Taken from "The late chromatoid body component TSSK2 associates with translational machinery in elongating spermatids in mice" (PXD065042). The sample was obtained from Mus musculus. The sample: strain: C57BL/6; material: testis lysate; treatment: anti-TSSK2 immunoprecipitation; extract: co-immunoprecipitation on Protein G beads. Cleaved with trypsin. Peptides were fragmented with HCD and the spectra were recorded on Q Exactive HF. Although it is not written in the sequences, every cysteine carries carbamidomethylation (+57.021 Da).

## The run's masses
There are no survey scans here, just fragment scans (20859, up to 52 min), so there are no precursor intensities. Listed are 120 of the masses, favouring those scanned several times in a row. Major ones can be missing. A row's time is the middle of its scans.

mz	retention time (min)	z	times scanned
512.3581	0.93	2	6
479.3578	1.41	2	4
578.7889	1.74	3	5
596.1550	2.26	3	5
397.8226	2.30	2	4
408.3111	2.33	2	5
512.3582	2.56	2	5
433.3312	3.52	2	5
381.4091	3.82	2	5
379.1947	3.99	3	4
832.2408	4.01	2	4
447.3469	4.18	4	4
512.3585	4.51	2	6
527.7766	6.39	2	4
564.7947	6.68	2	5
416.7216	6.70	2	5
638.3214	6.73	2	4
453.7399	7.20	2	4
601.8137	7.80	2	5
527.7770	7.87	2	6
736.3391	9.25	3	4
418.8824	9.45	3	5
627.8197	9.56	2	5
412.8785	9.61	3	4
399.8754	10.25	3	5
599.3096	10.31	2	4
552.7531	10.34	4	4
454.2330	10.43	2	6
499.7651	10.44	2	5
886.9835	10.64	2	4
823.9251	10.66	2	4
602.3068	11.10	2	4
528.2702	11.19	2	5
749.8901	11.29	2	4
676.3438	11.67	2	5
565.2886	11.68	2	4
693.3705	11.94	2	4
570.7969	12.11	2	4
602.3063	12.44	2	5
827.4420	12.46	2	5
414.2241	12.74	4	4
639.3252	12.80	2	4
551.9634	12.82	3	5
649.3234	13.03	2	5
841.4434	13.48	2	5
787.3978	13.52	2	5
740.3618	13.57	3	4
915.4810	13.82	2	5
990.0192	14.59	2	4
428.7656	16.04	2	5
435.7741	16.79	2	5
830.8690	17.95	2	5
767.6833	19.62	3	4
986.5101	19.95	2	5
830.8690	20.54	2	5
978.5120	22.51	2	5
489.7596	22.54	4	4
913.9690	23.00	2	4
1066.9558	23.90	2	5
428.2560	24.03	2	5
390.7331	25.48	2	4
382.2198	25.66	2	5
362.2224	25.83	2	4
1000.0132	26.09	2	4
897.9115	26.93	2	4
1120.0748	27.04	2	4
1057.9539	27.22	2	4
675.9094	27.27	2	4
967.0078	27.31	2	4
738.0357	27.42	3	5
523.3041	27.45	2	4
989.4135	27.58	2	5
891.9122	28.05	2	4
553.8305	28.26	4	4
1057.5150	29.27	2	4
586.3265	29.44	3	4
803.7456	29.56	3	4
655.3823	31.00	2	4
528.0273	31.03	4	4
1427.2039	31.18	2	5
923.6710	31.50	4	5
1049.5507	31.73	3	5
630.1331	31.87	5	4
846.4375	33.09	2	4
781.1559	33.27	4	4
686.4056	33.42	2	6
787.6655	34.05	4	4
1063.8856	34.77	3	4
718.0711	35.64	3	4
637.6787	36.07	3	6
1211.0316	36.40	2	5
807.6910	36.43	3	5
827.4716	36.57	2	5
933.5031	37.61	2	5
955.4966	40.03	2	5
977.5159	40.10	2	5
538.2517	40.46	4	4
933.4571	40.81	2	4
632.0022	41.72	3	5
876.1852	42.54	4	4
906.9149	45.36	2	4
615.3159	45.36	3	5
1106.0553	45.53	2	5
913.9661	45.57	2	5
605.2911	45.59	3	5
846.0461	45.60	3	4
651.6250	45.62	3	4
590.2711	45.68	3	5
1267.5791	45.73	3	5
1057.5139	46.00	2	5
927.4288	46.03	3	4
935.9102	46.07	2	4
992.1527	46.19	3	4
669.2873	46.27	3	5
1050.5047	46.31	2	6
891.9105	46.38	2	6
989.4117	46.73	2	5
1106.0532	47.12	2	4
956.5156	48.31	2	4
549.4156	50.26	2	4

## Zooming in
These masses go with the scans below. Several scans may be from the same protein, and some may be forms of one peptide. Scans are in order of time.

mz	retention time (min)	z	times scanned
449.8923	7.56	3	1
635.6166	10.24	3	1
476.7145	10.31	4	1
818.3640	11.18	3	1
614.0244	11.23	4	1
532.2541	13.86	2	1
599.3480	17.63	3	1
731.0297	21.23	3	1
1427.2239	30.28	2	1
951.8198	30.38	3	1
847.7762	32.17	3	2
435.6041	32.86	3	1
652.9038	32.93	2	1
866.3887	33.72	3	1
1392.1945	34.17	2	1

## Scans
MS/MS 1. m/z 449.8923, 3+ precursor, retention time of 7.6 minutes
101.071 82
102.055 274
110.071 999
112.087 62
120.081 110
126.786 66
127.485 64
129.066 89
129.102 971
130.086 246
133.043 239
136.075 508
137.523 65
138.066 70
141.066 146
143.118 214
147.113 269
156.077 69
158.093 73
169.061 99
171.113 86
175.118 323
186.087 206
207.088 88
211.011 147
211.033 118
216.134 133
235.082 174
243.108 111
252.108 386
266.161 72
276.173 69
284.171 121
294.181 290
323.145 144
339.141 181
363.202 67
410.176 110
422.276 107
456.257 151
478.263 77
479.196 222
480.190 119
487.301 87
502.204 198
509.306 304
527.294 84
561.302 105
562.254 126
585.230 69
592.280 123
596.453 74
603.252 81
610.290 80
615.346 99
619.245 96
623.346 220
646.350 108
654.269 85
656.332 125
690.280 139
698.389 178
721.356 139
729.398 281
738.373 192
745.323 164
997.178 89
ID: ANHSSLDNSKFK (very strong)
Protein: Ciliary microtubule inner protein 4 (Cimip4, Q9D9J2)
Fragment matches: 147.113 (y1); 294.181 (y2); 422.276 (y3); 509.306 (y4); 623.346 (y5); 738.373 (y6); 186.087 (b2); 323.145 (b3); 410.176 (b4); 610.290 (b6); 129.102 (y1-H2O); 130.086 (y1-NH3); 721.356 (y6-NH3); 169.061 (b2-NH3); 479.196 (b5-H2O); 480.190 (b5-NH3); 592.280 (b6-H2O); 158.093 (a2); 363.202 (int(SKF)); 110.071 (H immonium); 120.081 (F immonium)
Another precursor seems to contribute: HNSYTCEATHK, charge 3, m/z 449.86; its peaks: 252.108 (b2); 284.171 (y2); 339.141 (b3); 456.257 (y4); 502.204 (b4); 603.252 (b5); 745.323 (y6)

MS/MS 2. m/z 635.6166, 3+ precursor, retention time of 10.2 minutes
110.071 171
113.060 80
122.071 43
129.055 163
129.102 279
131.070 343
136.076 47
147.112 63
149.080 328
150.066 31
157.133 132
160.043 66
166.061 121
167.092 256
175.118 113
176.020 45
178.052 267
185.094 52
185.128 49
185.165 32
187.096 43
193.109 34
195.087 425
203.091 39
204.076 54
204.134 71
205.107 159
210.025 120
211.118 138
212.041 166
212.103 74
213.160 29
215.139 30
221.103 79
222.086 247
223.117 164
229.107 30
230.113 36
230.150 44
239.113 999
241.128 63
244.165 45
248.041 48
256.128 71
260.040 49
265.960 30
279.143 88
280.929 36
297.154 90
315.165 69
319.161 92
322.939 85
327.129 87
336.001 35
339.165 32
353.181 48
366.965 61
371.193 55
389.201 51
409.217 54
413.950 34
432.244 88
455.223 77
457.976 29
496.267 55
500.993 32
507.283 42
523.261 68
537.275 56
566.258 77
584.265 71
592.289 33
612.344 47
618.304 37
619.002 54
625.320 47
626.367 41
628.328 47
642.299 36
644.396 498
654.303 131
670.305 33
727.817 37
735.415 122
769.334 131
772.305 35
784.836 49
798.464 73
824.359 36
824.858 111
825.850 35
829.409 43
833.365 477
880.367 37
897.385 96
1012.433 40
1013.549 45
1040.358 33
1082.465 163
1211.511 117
ID: THPNDKEGQQDMNSFR at M+1 (very strong)
Protein: Ciliary microtubule inner protein 4 (Cimip4, Q9D9J2)
Fragment matches: 175.118 (y1); 409.217 (y3); 523.261 (y4); 654.303 (y5); 769.334 (y6); 897.385 (y7); 1082.465 (y9); 1211.511 (y10); 670.305 (y11^2+); 727.817 (y12^2+); 784.836 (y13^2+); 833.365 (y14^2+); 239.113 (b2); 880.367 (y7-NH3); 824.359 (y14-H2O^2+); 824.858 (y14-NH3^2+); 221.103 (b2-H2O); 211.118 (a2); 297.154 (int(KEG-H2O)); 315.165 (int(KEG)); 327.129 (int(PND)); 455.223 (int(PNDK)); 584.265 (int(PNDKE)); 110.071 (H immonium)

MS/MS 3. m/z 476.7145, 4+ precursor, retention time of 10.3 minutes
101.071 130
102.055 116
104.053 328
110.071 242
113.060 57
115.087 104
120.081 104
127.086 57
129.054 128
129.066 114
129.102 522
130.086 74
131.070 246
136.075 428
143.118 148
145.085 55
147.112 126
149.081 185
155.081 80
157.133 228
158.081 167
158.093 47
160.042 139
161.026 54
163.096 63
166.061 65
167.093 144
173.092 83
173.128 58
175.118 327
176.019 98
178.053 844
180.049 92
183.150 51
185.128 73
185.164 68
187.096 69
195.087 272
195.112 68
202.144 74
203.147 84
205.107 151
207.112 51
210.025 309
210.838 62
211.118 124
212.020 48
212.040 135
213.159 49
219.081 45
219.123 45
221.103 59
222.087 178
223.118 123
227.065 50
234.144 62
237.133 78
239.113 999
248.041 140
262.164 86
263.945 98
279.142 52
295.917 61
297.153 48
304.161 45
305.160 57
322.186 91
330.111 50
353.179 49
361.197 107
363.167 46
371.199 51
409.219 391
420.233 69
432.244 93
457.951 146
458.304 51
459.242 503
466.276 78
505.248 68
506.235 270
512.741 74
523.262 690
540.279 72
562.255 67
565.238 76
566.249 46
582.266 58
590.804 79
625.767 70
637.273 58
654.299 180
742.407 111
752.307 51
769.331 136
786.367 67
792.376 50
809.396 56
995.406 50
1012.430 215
ID: THPNDKEGQQDMNSFR (very strong)
Protein: Ciliary microtubule inner protein 4 (Cimip4, Q9D9J2)
Fragment matches: 175.118 (y1); 322.186 (y2); 409.219 (y3); 523.262 (y4); 654.299 (y5); 769.331 (y6); 239.113 (b2); 565.238 (b5); 625.767 (b11^2+); 158.093 (y1-NH3); 305.160 (y2-NH3); 505.248 (y4-H2O); 506.235 (y4-NH3); 637.273 (y5-NH3); 752.307 (y6-NH3); 221.103 (b2-H2O); 211.118 (a2); 101.071 (Q immonium); 102.055 (E immonium); 104.053 (M immonium); 110.071 (H immonium); 120.081 (F immonium)

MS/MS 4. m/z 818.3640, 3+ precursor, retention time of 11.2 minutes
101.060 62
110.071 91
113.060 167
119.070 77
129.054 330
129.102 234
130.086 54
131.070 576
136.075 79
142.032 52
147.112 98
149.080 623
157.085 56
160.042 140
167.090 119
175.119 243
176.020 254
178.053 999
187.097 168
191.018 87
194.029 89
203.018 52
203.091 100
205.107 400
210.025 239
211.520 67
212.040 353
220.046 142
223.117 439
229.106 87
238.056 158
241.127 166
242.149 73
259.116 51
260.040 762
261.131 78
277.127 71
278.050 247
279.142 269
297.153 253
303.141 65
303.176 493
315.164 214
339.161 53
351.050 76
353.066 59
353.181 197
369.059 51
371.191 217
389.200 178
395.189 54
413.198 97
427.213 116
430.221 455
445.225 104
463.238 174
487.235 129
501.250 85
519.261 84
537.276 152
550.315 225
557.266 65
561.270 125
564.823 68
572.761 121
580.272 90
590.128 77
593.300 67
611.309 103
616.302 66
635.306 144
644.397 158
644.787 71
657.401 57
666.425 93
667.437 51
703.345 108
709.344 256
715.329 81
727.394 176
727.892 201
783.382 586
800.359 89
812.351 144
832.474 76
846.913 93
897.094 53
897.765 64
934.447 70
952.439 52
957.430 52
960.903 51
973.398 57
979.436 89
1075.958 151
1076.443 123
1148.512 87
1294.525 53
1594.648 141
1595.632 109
ID: ETFREGCVGEEGQDSRSPEQR (strong)
Protein: Ciliary microtubule inner protein 4 (Cimip4, Q9D9J2)
Fragment matches: 175.119 (y1); 303.176 (y2); 616.302 (y5); 430.221 (y7^2+); 580.272 (y10^2+); 644.787 (y11^2+); 979.436 (b8); 1294.525 (b11); 1594.648 (b14); 1075.958 (b19^2+); 957.430 (y8-NH3); 812.351 (p-H2O^3+)

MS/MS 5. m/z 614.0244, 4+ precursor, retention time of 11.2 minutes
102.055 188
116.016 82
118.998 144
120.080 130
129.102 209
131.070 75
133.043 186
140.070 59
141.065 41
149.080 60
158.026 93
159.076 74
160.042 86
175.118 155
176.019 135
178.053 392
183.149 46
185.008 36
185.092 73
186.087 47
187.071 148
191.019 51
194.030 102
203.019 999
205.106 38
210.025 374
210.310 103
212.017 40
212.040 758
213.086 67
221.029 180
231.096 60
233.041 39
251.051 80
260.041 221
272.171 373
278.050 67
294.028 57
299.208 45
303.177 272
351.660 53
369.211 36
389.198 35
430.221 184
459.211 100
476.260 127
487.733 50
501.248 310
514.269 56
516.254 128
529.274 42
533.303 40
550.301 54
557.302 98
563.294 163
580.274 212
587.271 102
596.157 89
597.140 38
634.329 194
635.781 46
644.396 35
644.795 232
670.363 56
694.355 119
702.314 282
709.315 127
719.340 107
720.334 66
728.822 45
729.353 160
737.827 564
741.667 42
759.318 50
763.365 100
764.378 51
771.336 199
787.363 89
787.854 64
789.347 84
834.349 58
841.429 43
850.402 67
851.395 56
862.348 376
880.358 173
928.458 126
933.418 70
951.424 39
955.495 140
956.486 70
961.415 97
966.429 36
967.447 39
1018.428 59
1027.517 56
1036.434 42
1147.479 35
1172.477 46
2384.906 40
The same neutral mass as scan 4, at another charge and at about the same time. Shared peaks include that scan's y1, y2, y7^2+, y10^2+ and y11^2+.
ID: ETFREGCVGEEGQDSRSPEQR (very strong)
Protein: Ciliary microtubule inner protein 4 (Cimip4, Q9D9J2)
Fragment matches: 175.118 (y1); 303.177 (y2); 529.274 (y4); 430.221 (y7^2+); 487.733 (y8^2+); 580.274 (y10^2+); 644.795 (y11^2+); 709.315 (y12^2+); 737.827 (y13^2+); 787.363 (y14^2+); 741.667 (y19^3+); 231.096 (b2); 720.334 (b6); 880.358 (b7); 1036.434 (b9); 841.429 (y7-H2O); 635.781 (y11-H2O^2+); 728.822 (y13-H2O^2+); 213.086 (b2-H2O); 516.254 (b4-H2O); 702.314 (b6-H2O); 351.660 (b6-H2O^2+); 862.348 (b7-H2O); 961.415 (b8-H2O); 1018.428 (b9-H2O); 1147.479 (b10-H2O); 102.055 (a1); 120.080 (F immonium); 133.043 (C(cam) immonium)

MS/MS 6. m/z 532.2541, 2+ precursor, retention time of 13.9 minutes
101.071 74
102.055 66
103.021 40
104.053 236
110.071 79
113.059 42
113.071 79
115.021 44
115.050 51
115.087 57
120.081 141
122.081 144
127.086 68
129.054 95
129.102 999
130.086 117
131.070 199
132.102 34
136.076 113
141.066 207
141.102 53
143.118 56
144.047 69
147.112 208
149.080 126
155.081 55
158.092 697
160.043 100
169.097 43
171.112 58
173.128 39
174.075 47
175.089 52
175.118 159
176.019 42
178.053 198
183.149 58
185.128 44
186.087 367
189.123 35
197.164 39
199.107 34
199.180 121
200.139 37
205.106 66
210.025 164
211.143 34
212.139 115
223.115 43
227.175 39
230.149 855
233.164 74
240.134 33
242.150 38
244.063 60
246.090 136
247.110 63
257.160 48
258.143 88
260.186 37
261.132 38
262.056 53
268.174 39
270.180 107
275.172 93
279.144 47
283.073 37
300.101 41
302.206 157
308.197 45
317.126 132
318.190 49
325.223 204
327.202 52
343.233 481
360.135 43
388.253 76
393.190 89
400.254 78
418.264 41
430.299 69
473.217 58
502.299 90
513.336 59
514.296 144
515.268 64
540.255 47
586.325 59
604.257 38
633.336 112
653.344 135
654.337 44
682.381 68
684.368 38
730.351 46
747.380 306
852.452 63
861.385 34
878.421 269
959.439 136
ID: NAMNMNLQK (very strong)
Protein: Ciliary microtubule inner protein 4 (Cimip4, Q9D9J2)
Fragment matches: 147.112 (y1); 275.172 (y2); 388.253 (y3); 502.299 (y4); 633.336 (y5); 747.380 (y6); 878.421 (y7); 186.087 (b2); 317.126 (b3); 129.102 (y1-H2O); 130.086 (y1-NH3); 257.160 (y2-H2O); 258.143 (y2-NH3); 730.351 (y6-NH3); 861.385 (y7-NH3); 300.101 (b3-NH3); 158.092 (a2); 360.135 (int(NMN)); 473.217 (int(NMNL)); 101.071 (Q immonium); 104.053 (M immonium)

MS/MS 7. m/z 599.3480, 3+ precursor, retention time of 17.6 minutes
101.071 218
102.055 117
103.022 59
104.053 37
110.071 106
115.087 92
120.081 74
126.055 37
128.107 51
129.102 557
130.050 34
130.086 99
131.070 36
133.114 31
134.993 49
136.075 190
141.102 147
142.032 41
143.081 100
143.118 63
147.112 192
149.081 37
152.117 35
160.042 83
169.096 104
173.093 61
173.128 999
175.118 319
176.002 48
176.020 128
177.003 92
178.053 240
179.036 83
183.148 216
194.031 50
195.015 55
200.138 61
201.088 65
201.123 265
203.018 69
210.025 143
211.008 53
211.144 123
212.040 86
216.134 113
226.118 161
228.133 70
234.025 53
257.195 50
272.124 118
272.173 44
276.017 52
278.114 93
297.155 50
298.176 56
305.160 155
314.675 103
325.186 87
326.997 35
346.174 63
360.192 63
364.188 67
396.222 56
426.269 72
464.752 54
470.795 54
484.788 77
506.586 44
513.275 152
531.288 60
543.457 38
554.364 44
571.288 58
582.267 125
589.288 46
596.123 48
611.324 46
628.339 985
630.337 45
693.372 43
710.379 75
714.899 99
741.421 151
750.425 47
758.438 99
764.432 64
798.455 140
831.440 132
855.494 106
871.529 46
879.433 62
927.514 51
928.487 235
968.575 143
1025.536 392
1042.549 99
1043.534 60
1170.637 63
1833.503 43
ID: TVPLSKKDSVIPENIR (very strong)
Protein: Ciliary microtubule inner protein 4 (Cimip4, Q9D9J2)
Fragment matches: 175.118 (y1); 531.288 (y4); 628.339 (y5); 314.675 (y5^2+); 741.421 (y6); 927.514 (y8); 1042.549 (y9); 1170.637 (y10); 798.455 (y14^2+); 201.123 (b2); 298.176 (b3); 513.275 (y4-H2O); 1025.536 (y9-NH3); 173.128 (a2); 426.269 (int(PLSK)); 554.364 (int(PLSKK)); 102.055 (E immonium)
Another precursor seems to contribute: APQVYTIPPPKEQMAK, charge 3, m/z 599.99; its peaks: 147.112 (y1); 169.096 (b2); 297.155 (b3); 396.222 (b4); 831.440 (y7); 928.487 (y8)

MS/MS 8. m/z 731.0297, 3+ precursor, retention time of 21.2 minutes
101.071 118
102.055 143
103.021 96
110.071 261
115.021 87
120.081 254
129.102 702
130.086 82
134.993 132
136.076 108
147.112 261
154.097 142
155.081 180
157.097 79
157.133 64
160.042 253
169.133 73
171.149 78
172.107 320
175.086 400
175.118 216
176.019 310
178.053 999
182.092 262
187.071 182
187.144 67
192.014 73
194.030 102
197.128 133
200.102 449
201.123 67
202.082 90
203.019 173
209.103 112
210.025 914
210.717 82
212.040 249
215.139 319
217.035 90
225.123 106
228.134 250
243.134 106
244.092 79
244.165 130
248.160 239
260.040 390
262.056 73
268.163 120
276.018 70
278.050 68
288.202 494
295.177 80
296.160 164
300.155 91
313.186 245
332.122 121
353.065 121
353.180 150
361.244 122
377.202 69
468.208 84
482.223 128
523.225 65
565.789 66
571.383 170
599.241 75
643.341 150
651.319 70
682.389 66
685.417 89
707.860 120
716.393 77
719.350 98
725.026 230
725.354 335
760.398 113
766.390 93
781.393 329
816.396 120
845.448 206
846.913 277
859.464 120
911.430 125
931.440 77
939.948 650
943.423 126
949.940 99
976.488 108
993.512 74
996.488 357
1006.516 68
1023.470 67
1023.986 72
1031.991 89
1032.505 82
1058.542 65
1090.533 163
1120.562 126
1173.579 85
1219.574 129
ID: QAIGEMFEGQKRPSSWPSR (very strong)
Protein: Ciliary microtubule inner protein 4 (Cimip4, Q9D9J2)
Fragment matches: 175.118 (y1); 719.350 (y6); 816.396 (y7); 643.341 (y11^2+); 707.860 (y12^2+); 781.393 (y13^2+); 846.913 (y14^2+); 911.430 (y15^2+); 939.948 (y16^2+); 996.488 (y17^2+); 200.102 (b2); 313.186 (b3); 1219.574 (b11); 931.440 (y16-NH3^2+); 182.092 (b2-H2O); 295.177 (b3-H2O); 296.160 (b3-NH3); 353.180 (b4-NH3); 482.223 (b5-NH3); 101.071 (a1); 172.107 (a2); 725.026 (p-H2O^3+); 725.354 (p-NH3^3+); 300.155 (int(IGE)); 102.055 (E immonium); 120.081 (F immonium)

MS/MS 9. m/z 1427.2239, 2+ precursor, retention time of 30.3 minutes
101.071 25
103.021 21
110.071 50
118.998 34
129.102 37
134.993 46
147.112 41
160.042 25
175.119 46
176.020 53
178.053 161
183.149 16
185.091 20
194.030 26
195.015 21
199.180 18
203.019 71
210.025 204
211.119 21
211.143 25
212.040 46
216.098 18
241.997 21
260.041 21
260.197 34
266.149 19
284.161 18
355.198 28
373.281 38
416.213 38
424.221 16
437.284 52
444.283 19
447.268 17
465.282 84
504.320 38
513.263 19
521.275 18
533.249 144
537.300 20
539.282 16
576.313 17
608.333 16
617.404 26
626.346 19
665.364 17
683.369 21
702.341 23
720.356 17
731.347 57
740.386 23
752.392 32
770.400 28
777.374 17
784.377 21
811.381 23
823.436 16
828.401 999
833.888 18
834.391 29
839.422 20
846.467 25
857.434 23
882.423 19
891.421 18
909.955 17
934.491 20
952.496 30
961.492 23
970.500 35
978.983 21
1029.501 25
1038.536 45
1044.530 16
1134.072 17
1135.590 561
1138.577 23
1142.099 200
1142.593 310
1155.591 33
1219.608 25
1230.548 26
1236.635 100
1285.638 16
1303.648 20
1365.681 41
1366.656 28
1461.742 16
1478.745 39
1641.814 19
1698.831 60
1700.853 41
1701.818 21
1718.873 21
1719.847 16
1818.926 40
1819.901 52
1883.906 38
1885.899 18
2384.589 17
ID: LSQSPLGSSLGQGYLETPPLPPTPTCR (very strong)
Protein: Ciliary microtubule inner protein 4 (Cimip4, Q9D9J2)
Fragment matches: 175.119 (y1); 533.249 (y4); 731.347 (y6); 828.401 (y7); 1038.536 (y9); 1135.590 (y10); 1236.635 (y11); 1365.681 (y12); 1478.745 (y13); 1641.814 (y14); 1698.831 (y15); 1883.906 (y17); 1219.608 (y23^2+); 416.213 (b4); 513.263 (b5); 626.346 (b6); 683.369 (b7); 770.400 (b8); 857.434 (b9); 1155.591 (b12); 1718.873 (b17); 811.381 (y7-NH3); 1461.742 (y13-NH3); 608.333 (b6-H2O); 665.364 (b7-H2O); 752.392 (b8-H2O); 839.422 (b9-H2O); 952.496 (b10-H2O); 1138.577 (b12-NH3); 1700.853 (b17-H2O); 1701.818 (b17-NH3); 183.149 (int(PL-CO)); 185.091 (int(SP)); 211.143 (int(PL)); 216.098 (int(SQ)); 355.198 (int(SPLG)); 101.071 (Q immonium)

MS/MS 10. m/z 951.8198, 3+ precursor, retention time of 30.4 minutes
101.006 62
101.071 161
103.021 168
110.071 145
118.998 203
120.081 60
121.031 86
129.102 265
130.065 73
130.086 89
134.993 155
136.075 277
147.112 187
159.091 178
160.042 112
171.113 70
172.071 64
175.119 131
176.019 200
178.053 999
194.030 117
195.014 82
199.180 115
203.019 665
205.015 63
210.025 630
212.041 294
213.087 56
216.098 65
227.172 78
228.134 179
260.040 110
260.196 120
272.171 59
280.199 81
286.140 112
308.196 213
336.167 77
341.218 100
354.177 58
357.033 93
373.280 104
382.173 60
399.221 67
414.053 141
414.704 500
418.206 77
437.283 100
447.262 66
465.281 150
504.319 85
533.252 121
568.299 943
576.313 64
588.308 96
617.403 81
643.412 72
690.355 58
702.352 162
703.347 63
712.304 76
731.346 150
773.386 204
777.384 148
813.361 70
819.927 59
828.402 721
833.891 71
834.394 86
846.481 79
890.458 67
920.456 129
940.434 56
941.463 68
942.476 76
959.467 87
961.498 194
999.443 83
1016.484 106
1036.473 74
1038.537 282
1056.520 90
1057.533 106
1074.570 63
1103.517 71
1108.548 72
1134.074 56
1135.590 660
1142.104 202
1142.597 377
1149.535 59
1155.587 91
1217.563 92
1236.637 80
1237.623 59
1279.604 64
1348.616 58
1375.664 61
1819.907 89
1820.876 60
Same neutral mass as scan 9, in a different charge state and at about the same time. Shared peaks include scan 9's b12, y1, y4, y6, y7, y9, y10 and y11.
ID: LSQSPLGSSLGQGYLETPPLPPTPTCR (strong)
Protein: Ciliary microtubule inner protein 4 (Cimip4, Q9D9J2)
Fragment matches: 175.119 (y1); 533.252 (y4); 731.346 (y6); 828.402 (y7); 414.704 (y7^2+); 1038.537 (y9); 1135.590 (y10); 568.299 (y10^2+); 1236.637 (y11); 942.476 (y17^2+); 1155.587 (b12); 308.196 (int(PPL)); 101.071 (Q immonium); 136.075 (Y immonium)

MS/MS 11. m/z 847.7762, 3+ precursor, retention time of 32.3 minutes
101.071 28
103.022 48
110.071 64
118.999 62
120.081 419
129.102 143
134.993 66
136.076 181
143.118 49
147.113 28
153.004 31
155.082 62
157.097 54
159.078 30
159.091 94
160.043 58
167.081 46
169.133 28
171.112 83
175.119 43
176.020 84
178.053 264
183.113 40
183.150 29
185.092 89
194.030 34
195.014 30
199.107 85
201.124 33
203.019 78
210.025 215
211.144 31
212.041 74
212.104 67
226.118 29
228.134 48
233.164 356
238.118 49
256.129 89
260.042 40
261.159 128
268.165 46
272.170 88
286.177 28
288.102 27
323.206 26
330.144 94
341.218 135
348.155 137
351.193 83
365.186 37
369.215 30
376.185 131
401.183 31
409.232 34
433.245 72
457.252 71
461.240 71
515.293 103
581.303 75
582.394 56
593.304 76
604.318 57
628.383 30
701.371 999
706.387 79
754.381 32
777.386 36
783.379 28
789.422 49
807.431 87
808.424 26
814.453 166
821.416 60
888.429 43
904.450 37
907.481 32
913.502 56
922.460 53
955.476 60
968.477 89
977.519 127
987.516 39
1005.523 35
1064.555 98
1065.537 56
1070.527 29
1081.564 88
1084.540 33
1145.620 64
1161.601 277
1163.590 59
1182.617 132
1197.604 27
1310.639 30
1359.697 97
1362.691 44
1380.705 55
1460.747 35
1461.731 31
ID: FLDPTGSHLITPTPSYLPFGAGPR (very strong)
Protein: Steroid 17-alpha-hydroxylase/17,20 lyase (Cyp17a1, P27786)
Fragment matches: 175.119 (y1); 272.170 (y2); 457.252 (y5); 604.318 (y6); 701.371 (y7); 351.193 (y7^2+); 814.453 (y8); 977.519 (y9); 1064.555 (y10); 1161.601 (y11); 581.303 (y11^2+); 1359.697 (y13); 1460.747 (y14); 261.159 (b2); 376.185 (b3); 968.477 (b9); 1081.564 (b10); 1182.617 (b11); 1380.705 (b13); 1362.691 (b13-H2O); 233.164 (a2); 155.082 (int(GP)); 157.097 (int(PS-CO)); 159.078 (int(TG)); 167.081 (int(PS-H2O)); 171.112 (int(PT-CO)); 183.150 (int(LP-CO)); 185.092 (int(PS)); 199.107 (int(PT)); 211.144 (int(LP)); 226.118 (int(AGP)); 238.118 (int(PTG-H2O)); 256.129 (int(PTG)); 330.144 (int(PSY-H2O)); 348.155 (int(PSY)); 461.240 (int(PSYL)); 593.304 (int(PTGSHL)); 110.071 (H immonium); 120.081 (F immonium); 136.076 (Y immonium)

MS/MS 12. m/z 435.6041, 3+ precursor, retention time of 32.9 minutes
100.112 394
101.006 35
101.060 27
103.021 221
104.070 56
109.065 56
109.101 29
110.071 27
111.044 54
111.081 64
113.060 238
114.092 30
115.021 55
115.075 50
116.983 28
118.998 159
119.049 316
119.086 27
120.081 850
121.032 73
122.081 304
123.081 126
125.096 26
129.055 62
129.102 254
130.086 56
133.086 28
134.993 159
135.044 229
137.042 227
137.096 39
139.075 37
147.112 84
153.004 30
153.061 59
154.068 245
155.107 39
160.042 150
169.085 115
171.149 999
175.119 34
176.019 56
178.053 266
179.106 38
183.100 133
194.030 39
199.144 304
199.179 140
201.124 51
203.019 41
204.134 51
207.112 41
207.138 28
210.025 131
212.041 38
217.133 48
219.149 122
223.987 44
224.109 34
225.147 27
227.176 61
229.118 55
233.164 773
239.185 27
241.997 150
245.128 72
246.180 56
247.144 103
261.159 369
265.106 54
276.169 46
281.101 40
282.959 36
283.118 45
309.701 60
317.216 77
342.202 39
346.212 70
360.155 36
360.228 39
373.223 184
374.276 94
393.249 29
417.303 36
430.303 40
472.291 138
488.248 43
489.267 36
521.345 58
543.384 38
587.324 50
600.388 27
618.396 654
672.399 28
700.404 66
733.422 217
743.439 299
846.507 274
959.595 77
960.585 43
ID: VVFLIDPFKVK (very strong)
Protein: Steroid 17-alpha-hydroxylase/17,20 lyase (Cyp17a1, P27786)
Fragment matches: 147.112 (y1); 246.180 (y2); 374.276 (y3); 521.345 (y4); 618.396 (y5); 309.701 (y5^2+); 733.422 (y6); 846.507 (y7); 959.595 (y8); 199.144 (b2); 346.212 (b3); 129.102 (y1-H2O); 130.086 (y1-NH3); 171.149 (a2); 342.202 (int(LID)); 360.155 (int(DPF)); 360.228 (int(VFL)); 373.223 (int(PFK)); 472.291 (int(PFKV)); 488.248 (int(DPFK)); 489.267 (int(FLID)); 120.081 (F immonium)

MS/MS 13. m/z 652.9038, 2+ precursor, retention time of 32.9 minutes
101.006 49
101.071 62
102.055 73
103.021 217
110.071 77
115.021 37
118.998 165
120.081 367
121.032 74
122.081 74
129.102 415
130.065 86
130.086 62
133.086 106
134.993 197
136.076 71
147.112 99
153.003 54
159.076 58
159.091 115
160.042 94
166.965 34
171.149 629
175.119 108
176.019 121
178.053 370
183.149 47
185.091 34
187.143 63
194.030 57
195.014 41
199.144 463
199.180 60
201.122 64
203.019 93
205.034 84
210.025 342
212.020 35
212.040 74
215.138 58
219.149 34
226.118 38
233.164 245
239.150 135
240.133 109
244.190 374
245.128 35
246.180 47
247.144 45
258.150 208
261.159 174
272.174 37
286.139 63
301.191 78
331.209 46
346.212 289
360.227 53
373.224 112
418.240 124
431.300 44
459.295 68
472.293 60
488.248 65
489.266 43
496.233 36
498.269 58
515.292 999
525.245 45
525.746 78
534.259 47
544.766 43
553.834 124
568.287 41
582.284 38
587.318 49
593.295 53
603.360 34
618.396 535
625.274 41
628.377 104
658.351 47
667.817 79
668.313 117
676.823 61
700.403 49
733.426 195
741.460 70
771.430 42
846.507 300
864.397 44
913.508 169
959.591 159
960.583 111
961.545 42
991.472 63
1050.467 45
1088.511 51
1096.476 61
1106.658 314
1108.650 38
Same neutral mass as scan 12, in a different charge state and at about the same time. Recurring here: scan 12's b2, b3, y1, y2, y5, y6, y7 and y8.
ID: VVFLIDPFKVK (very strong)
Protein: Steroid 17-alpha-hydroxylase/17,20 lyase (Cyp17a1, P27786)
Fragment matches: 147.112 (y1); 246.180 (y2); 618.396 (y5); 733.426 (y6); 846.507 (y7); 959.591 (y8); 1106.658 (y9); 553.834 (y9^2+); 199.144 (b2); 346.212 (b3); 459.295 (b4); 129.102 (y1-H2O); 130.086 (y1-NH3); 301.191 (y5-NH3^2+); 913.508 (b8-H2O); 171.149 (a2); 431.300 (a4); 360.227 (int(VFL)); 373.224 (int(PFK)); 472.293 (int(PFKV)); 488.248 (int(DPFK)); 120.081 (F immonium)

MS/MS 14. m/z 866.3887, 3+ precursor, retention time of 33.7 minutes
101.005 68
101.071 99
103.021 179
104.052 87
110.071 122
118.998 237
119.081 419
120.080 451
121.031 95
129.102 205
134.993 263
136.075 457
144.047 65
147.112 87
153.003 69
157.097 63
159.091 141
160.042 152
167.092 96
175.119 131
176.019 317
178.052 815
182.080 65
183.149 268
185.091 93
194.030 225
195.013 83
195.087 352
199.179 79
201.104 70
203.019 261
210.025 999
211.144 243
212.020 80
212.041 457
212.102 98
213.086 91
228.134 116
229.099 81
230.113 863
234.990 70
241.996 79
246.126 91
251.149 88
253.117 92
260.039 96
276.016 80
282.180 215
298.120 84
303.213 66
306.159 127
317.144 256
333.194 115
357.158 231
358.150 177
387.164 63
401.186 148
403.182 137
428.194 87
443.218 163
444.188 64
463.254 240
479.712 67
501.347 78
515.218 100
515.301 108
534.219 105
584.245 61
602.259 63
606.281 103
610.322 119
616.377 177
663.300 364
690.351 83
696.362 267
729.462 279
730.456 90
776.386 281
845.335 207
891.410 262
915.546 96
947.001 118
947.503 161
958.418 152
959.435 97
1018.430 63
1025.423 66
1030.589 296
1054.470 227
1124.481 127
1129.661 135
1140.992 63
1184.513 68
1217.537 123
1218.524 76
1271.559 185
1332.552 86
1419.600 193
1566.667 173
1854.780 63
ID: TQSPMQASSIFSDYYDLGYHMR (very strong)
Protein: Ciliary microtubule inner protein 4 (Cimip4, Q9D9J2)
Fragment matches: 175.119 (y1); 306.159 (y2); 443.218 (y3); 606.281 (y4); 663.300 (y5); 776.386 (y6); 891.410 (y7); 1054.470 (y8); 1217.537 (y9); 1332.552 (y10); 1419.600 (y11); 1566.667 (y12); 1140.992 (y19^2+); 1184.513 (y20^2+); 230.113 (b2); 317.144 (b3); 1018.430 (y17-NH3^2+); 212.102 (b2-H2O); 213.086 (b2-NH3); 357.158 (int(PMQ)); 358.150 (int(GYH)); 428.194 (int(PMQA)); 444.188 (int(QSPM)); 602.259 (int(PMQASS)); 101.071 (Q immonium); 104.052 (M immonium); 110.071 (H immonium); 120.080 (F immonium); 136.075 (Y immonium)

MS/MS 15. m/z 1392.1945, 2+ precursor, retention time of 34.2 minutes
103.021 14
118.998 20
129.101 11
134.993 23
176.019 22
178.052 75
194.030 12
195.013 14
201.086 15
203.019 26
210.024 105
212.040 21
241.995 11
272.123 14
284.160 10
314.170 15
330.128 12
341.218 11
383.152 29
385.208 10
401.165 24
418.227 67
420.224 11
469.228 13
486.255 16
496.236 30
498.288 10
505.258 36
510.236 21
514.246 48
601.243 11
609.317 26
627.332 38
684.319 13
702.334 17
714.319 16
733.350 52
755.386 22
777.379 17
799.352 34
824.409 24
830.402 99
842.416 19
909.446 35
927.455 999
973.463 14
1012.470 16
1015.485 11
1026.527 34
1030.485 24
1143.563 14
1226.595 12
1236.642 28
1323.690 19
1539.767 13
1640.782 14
ID: EAEALLQSMGLTTDSPIVPPPMSPSSK (very strong)
Protein: Cytoplasmic dynein 1 intermediate chain 2 (Dync1i2, O88487)
Fragment matches: 418.227 (y4); 505.258 (y5); 733.350 (y7); 830.402 (y8); 927.455 (y9); 1026.527 (y10); 1236.642 (y12); 1323.690 (y13); 1539.767 (y15); 201.086 (b2); 330.128 (b3); 401.165 (b4); 514.246 (b5); 627.332 (b6); 755.386 (b7); 842.416 (b8); 973.463 (b9); 1030.485 (b10); 1143.563 (b11); 129.101 (y1-H2O); 909.446 (y9-H2O); 383.152 (b4-H2O); 496.236 (b5-H2O); 609.317 (b6-H2O); 824.409 (b8-H2O); 1012.470 (b10-H2O); 1226.595 (b12-H2O); 486.255 (a5); 272.123 (int(AEA)); 314.170 (int(EAL)); 385.208 (int(AEAL)); 510.236 (int(PPPMS))

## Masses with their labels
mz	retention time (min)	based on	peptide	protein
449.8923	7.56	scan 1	ANHSSLDNSKFK	Cimip4
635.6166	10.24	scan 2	THPNDKEGQQDMNSFR at M+1	Cimip4
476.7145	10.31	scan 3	THPNDKEGQQDMNSFR	Cimip4
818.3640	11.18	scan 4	ETFREGCVGEEGQDSRSPEQR	Cimip4
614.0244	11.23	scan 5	ETFREGCVGEEGQDSRSPEQR	Cimip4
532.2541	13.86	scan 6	NAMNMNLQK	Cimip4
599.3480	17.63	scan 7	TVPLSKKDSVIPENIR	Cimip4
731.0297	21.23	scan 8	QAIGEMFEGQKRPSSWPSR	Cimip4
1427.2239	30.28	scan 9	LSQSPLGSSLGQGYLETPPLPPTPTCR	Cimip4
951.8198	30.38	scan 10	LSQSPLGSSLGQGYLETPPLPPTPTCR	Cimip4
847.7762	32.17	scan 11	FLDPTGSHLITPTPSYLPFGAGPR	Cyp17a1
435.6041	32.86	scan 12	VVFLIDPFKVK	Cyp17a1
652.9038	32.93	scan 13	VVFLIDPFKVK	Cyp17a1
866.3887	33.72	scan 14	TQSPMQASSIFSDYYDLGYHMR	Cimip4
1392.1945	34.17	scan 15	EAEALLQSMGLTTDSPIVPPPMSPSSK	Dync1i2

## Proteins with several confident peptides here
- Scans 1, 2, 3, 4, 5, 6, 7, 8, 9, 10 and 14: 8 peptides of Ciliary microtubule inner protein 4 (Cimip4, Q9D9J2). These scans cover residues 15-42, 47-73, 99-135, 154-194 and 243-251 of its 266 residues.
- Scans 11, 12 and 13: 2 peptides of Steroid 17-alpha-hydroxylase/17,20 lyase (Cyp17a1, P27786). These scans cover residues 416-439 and 481-491 of its 507 residues.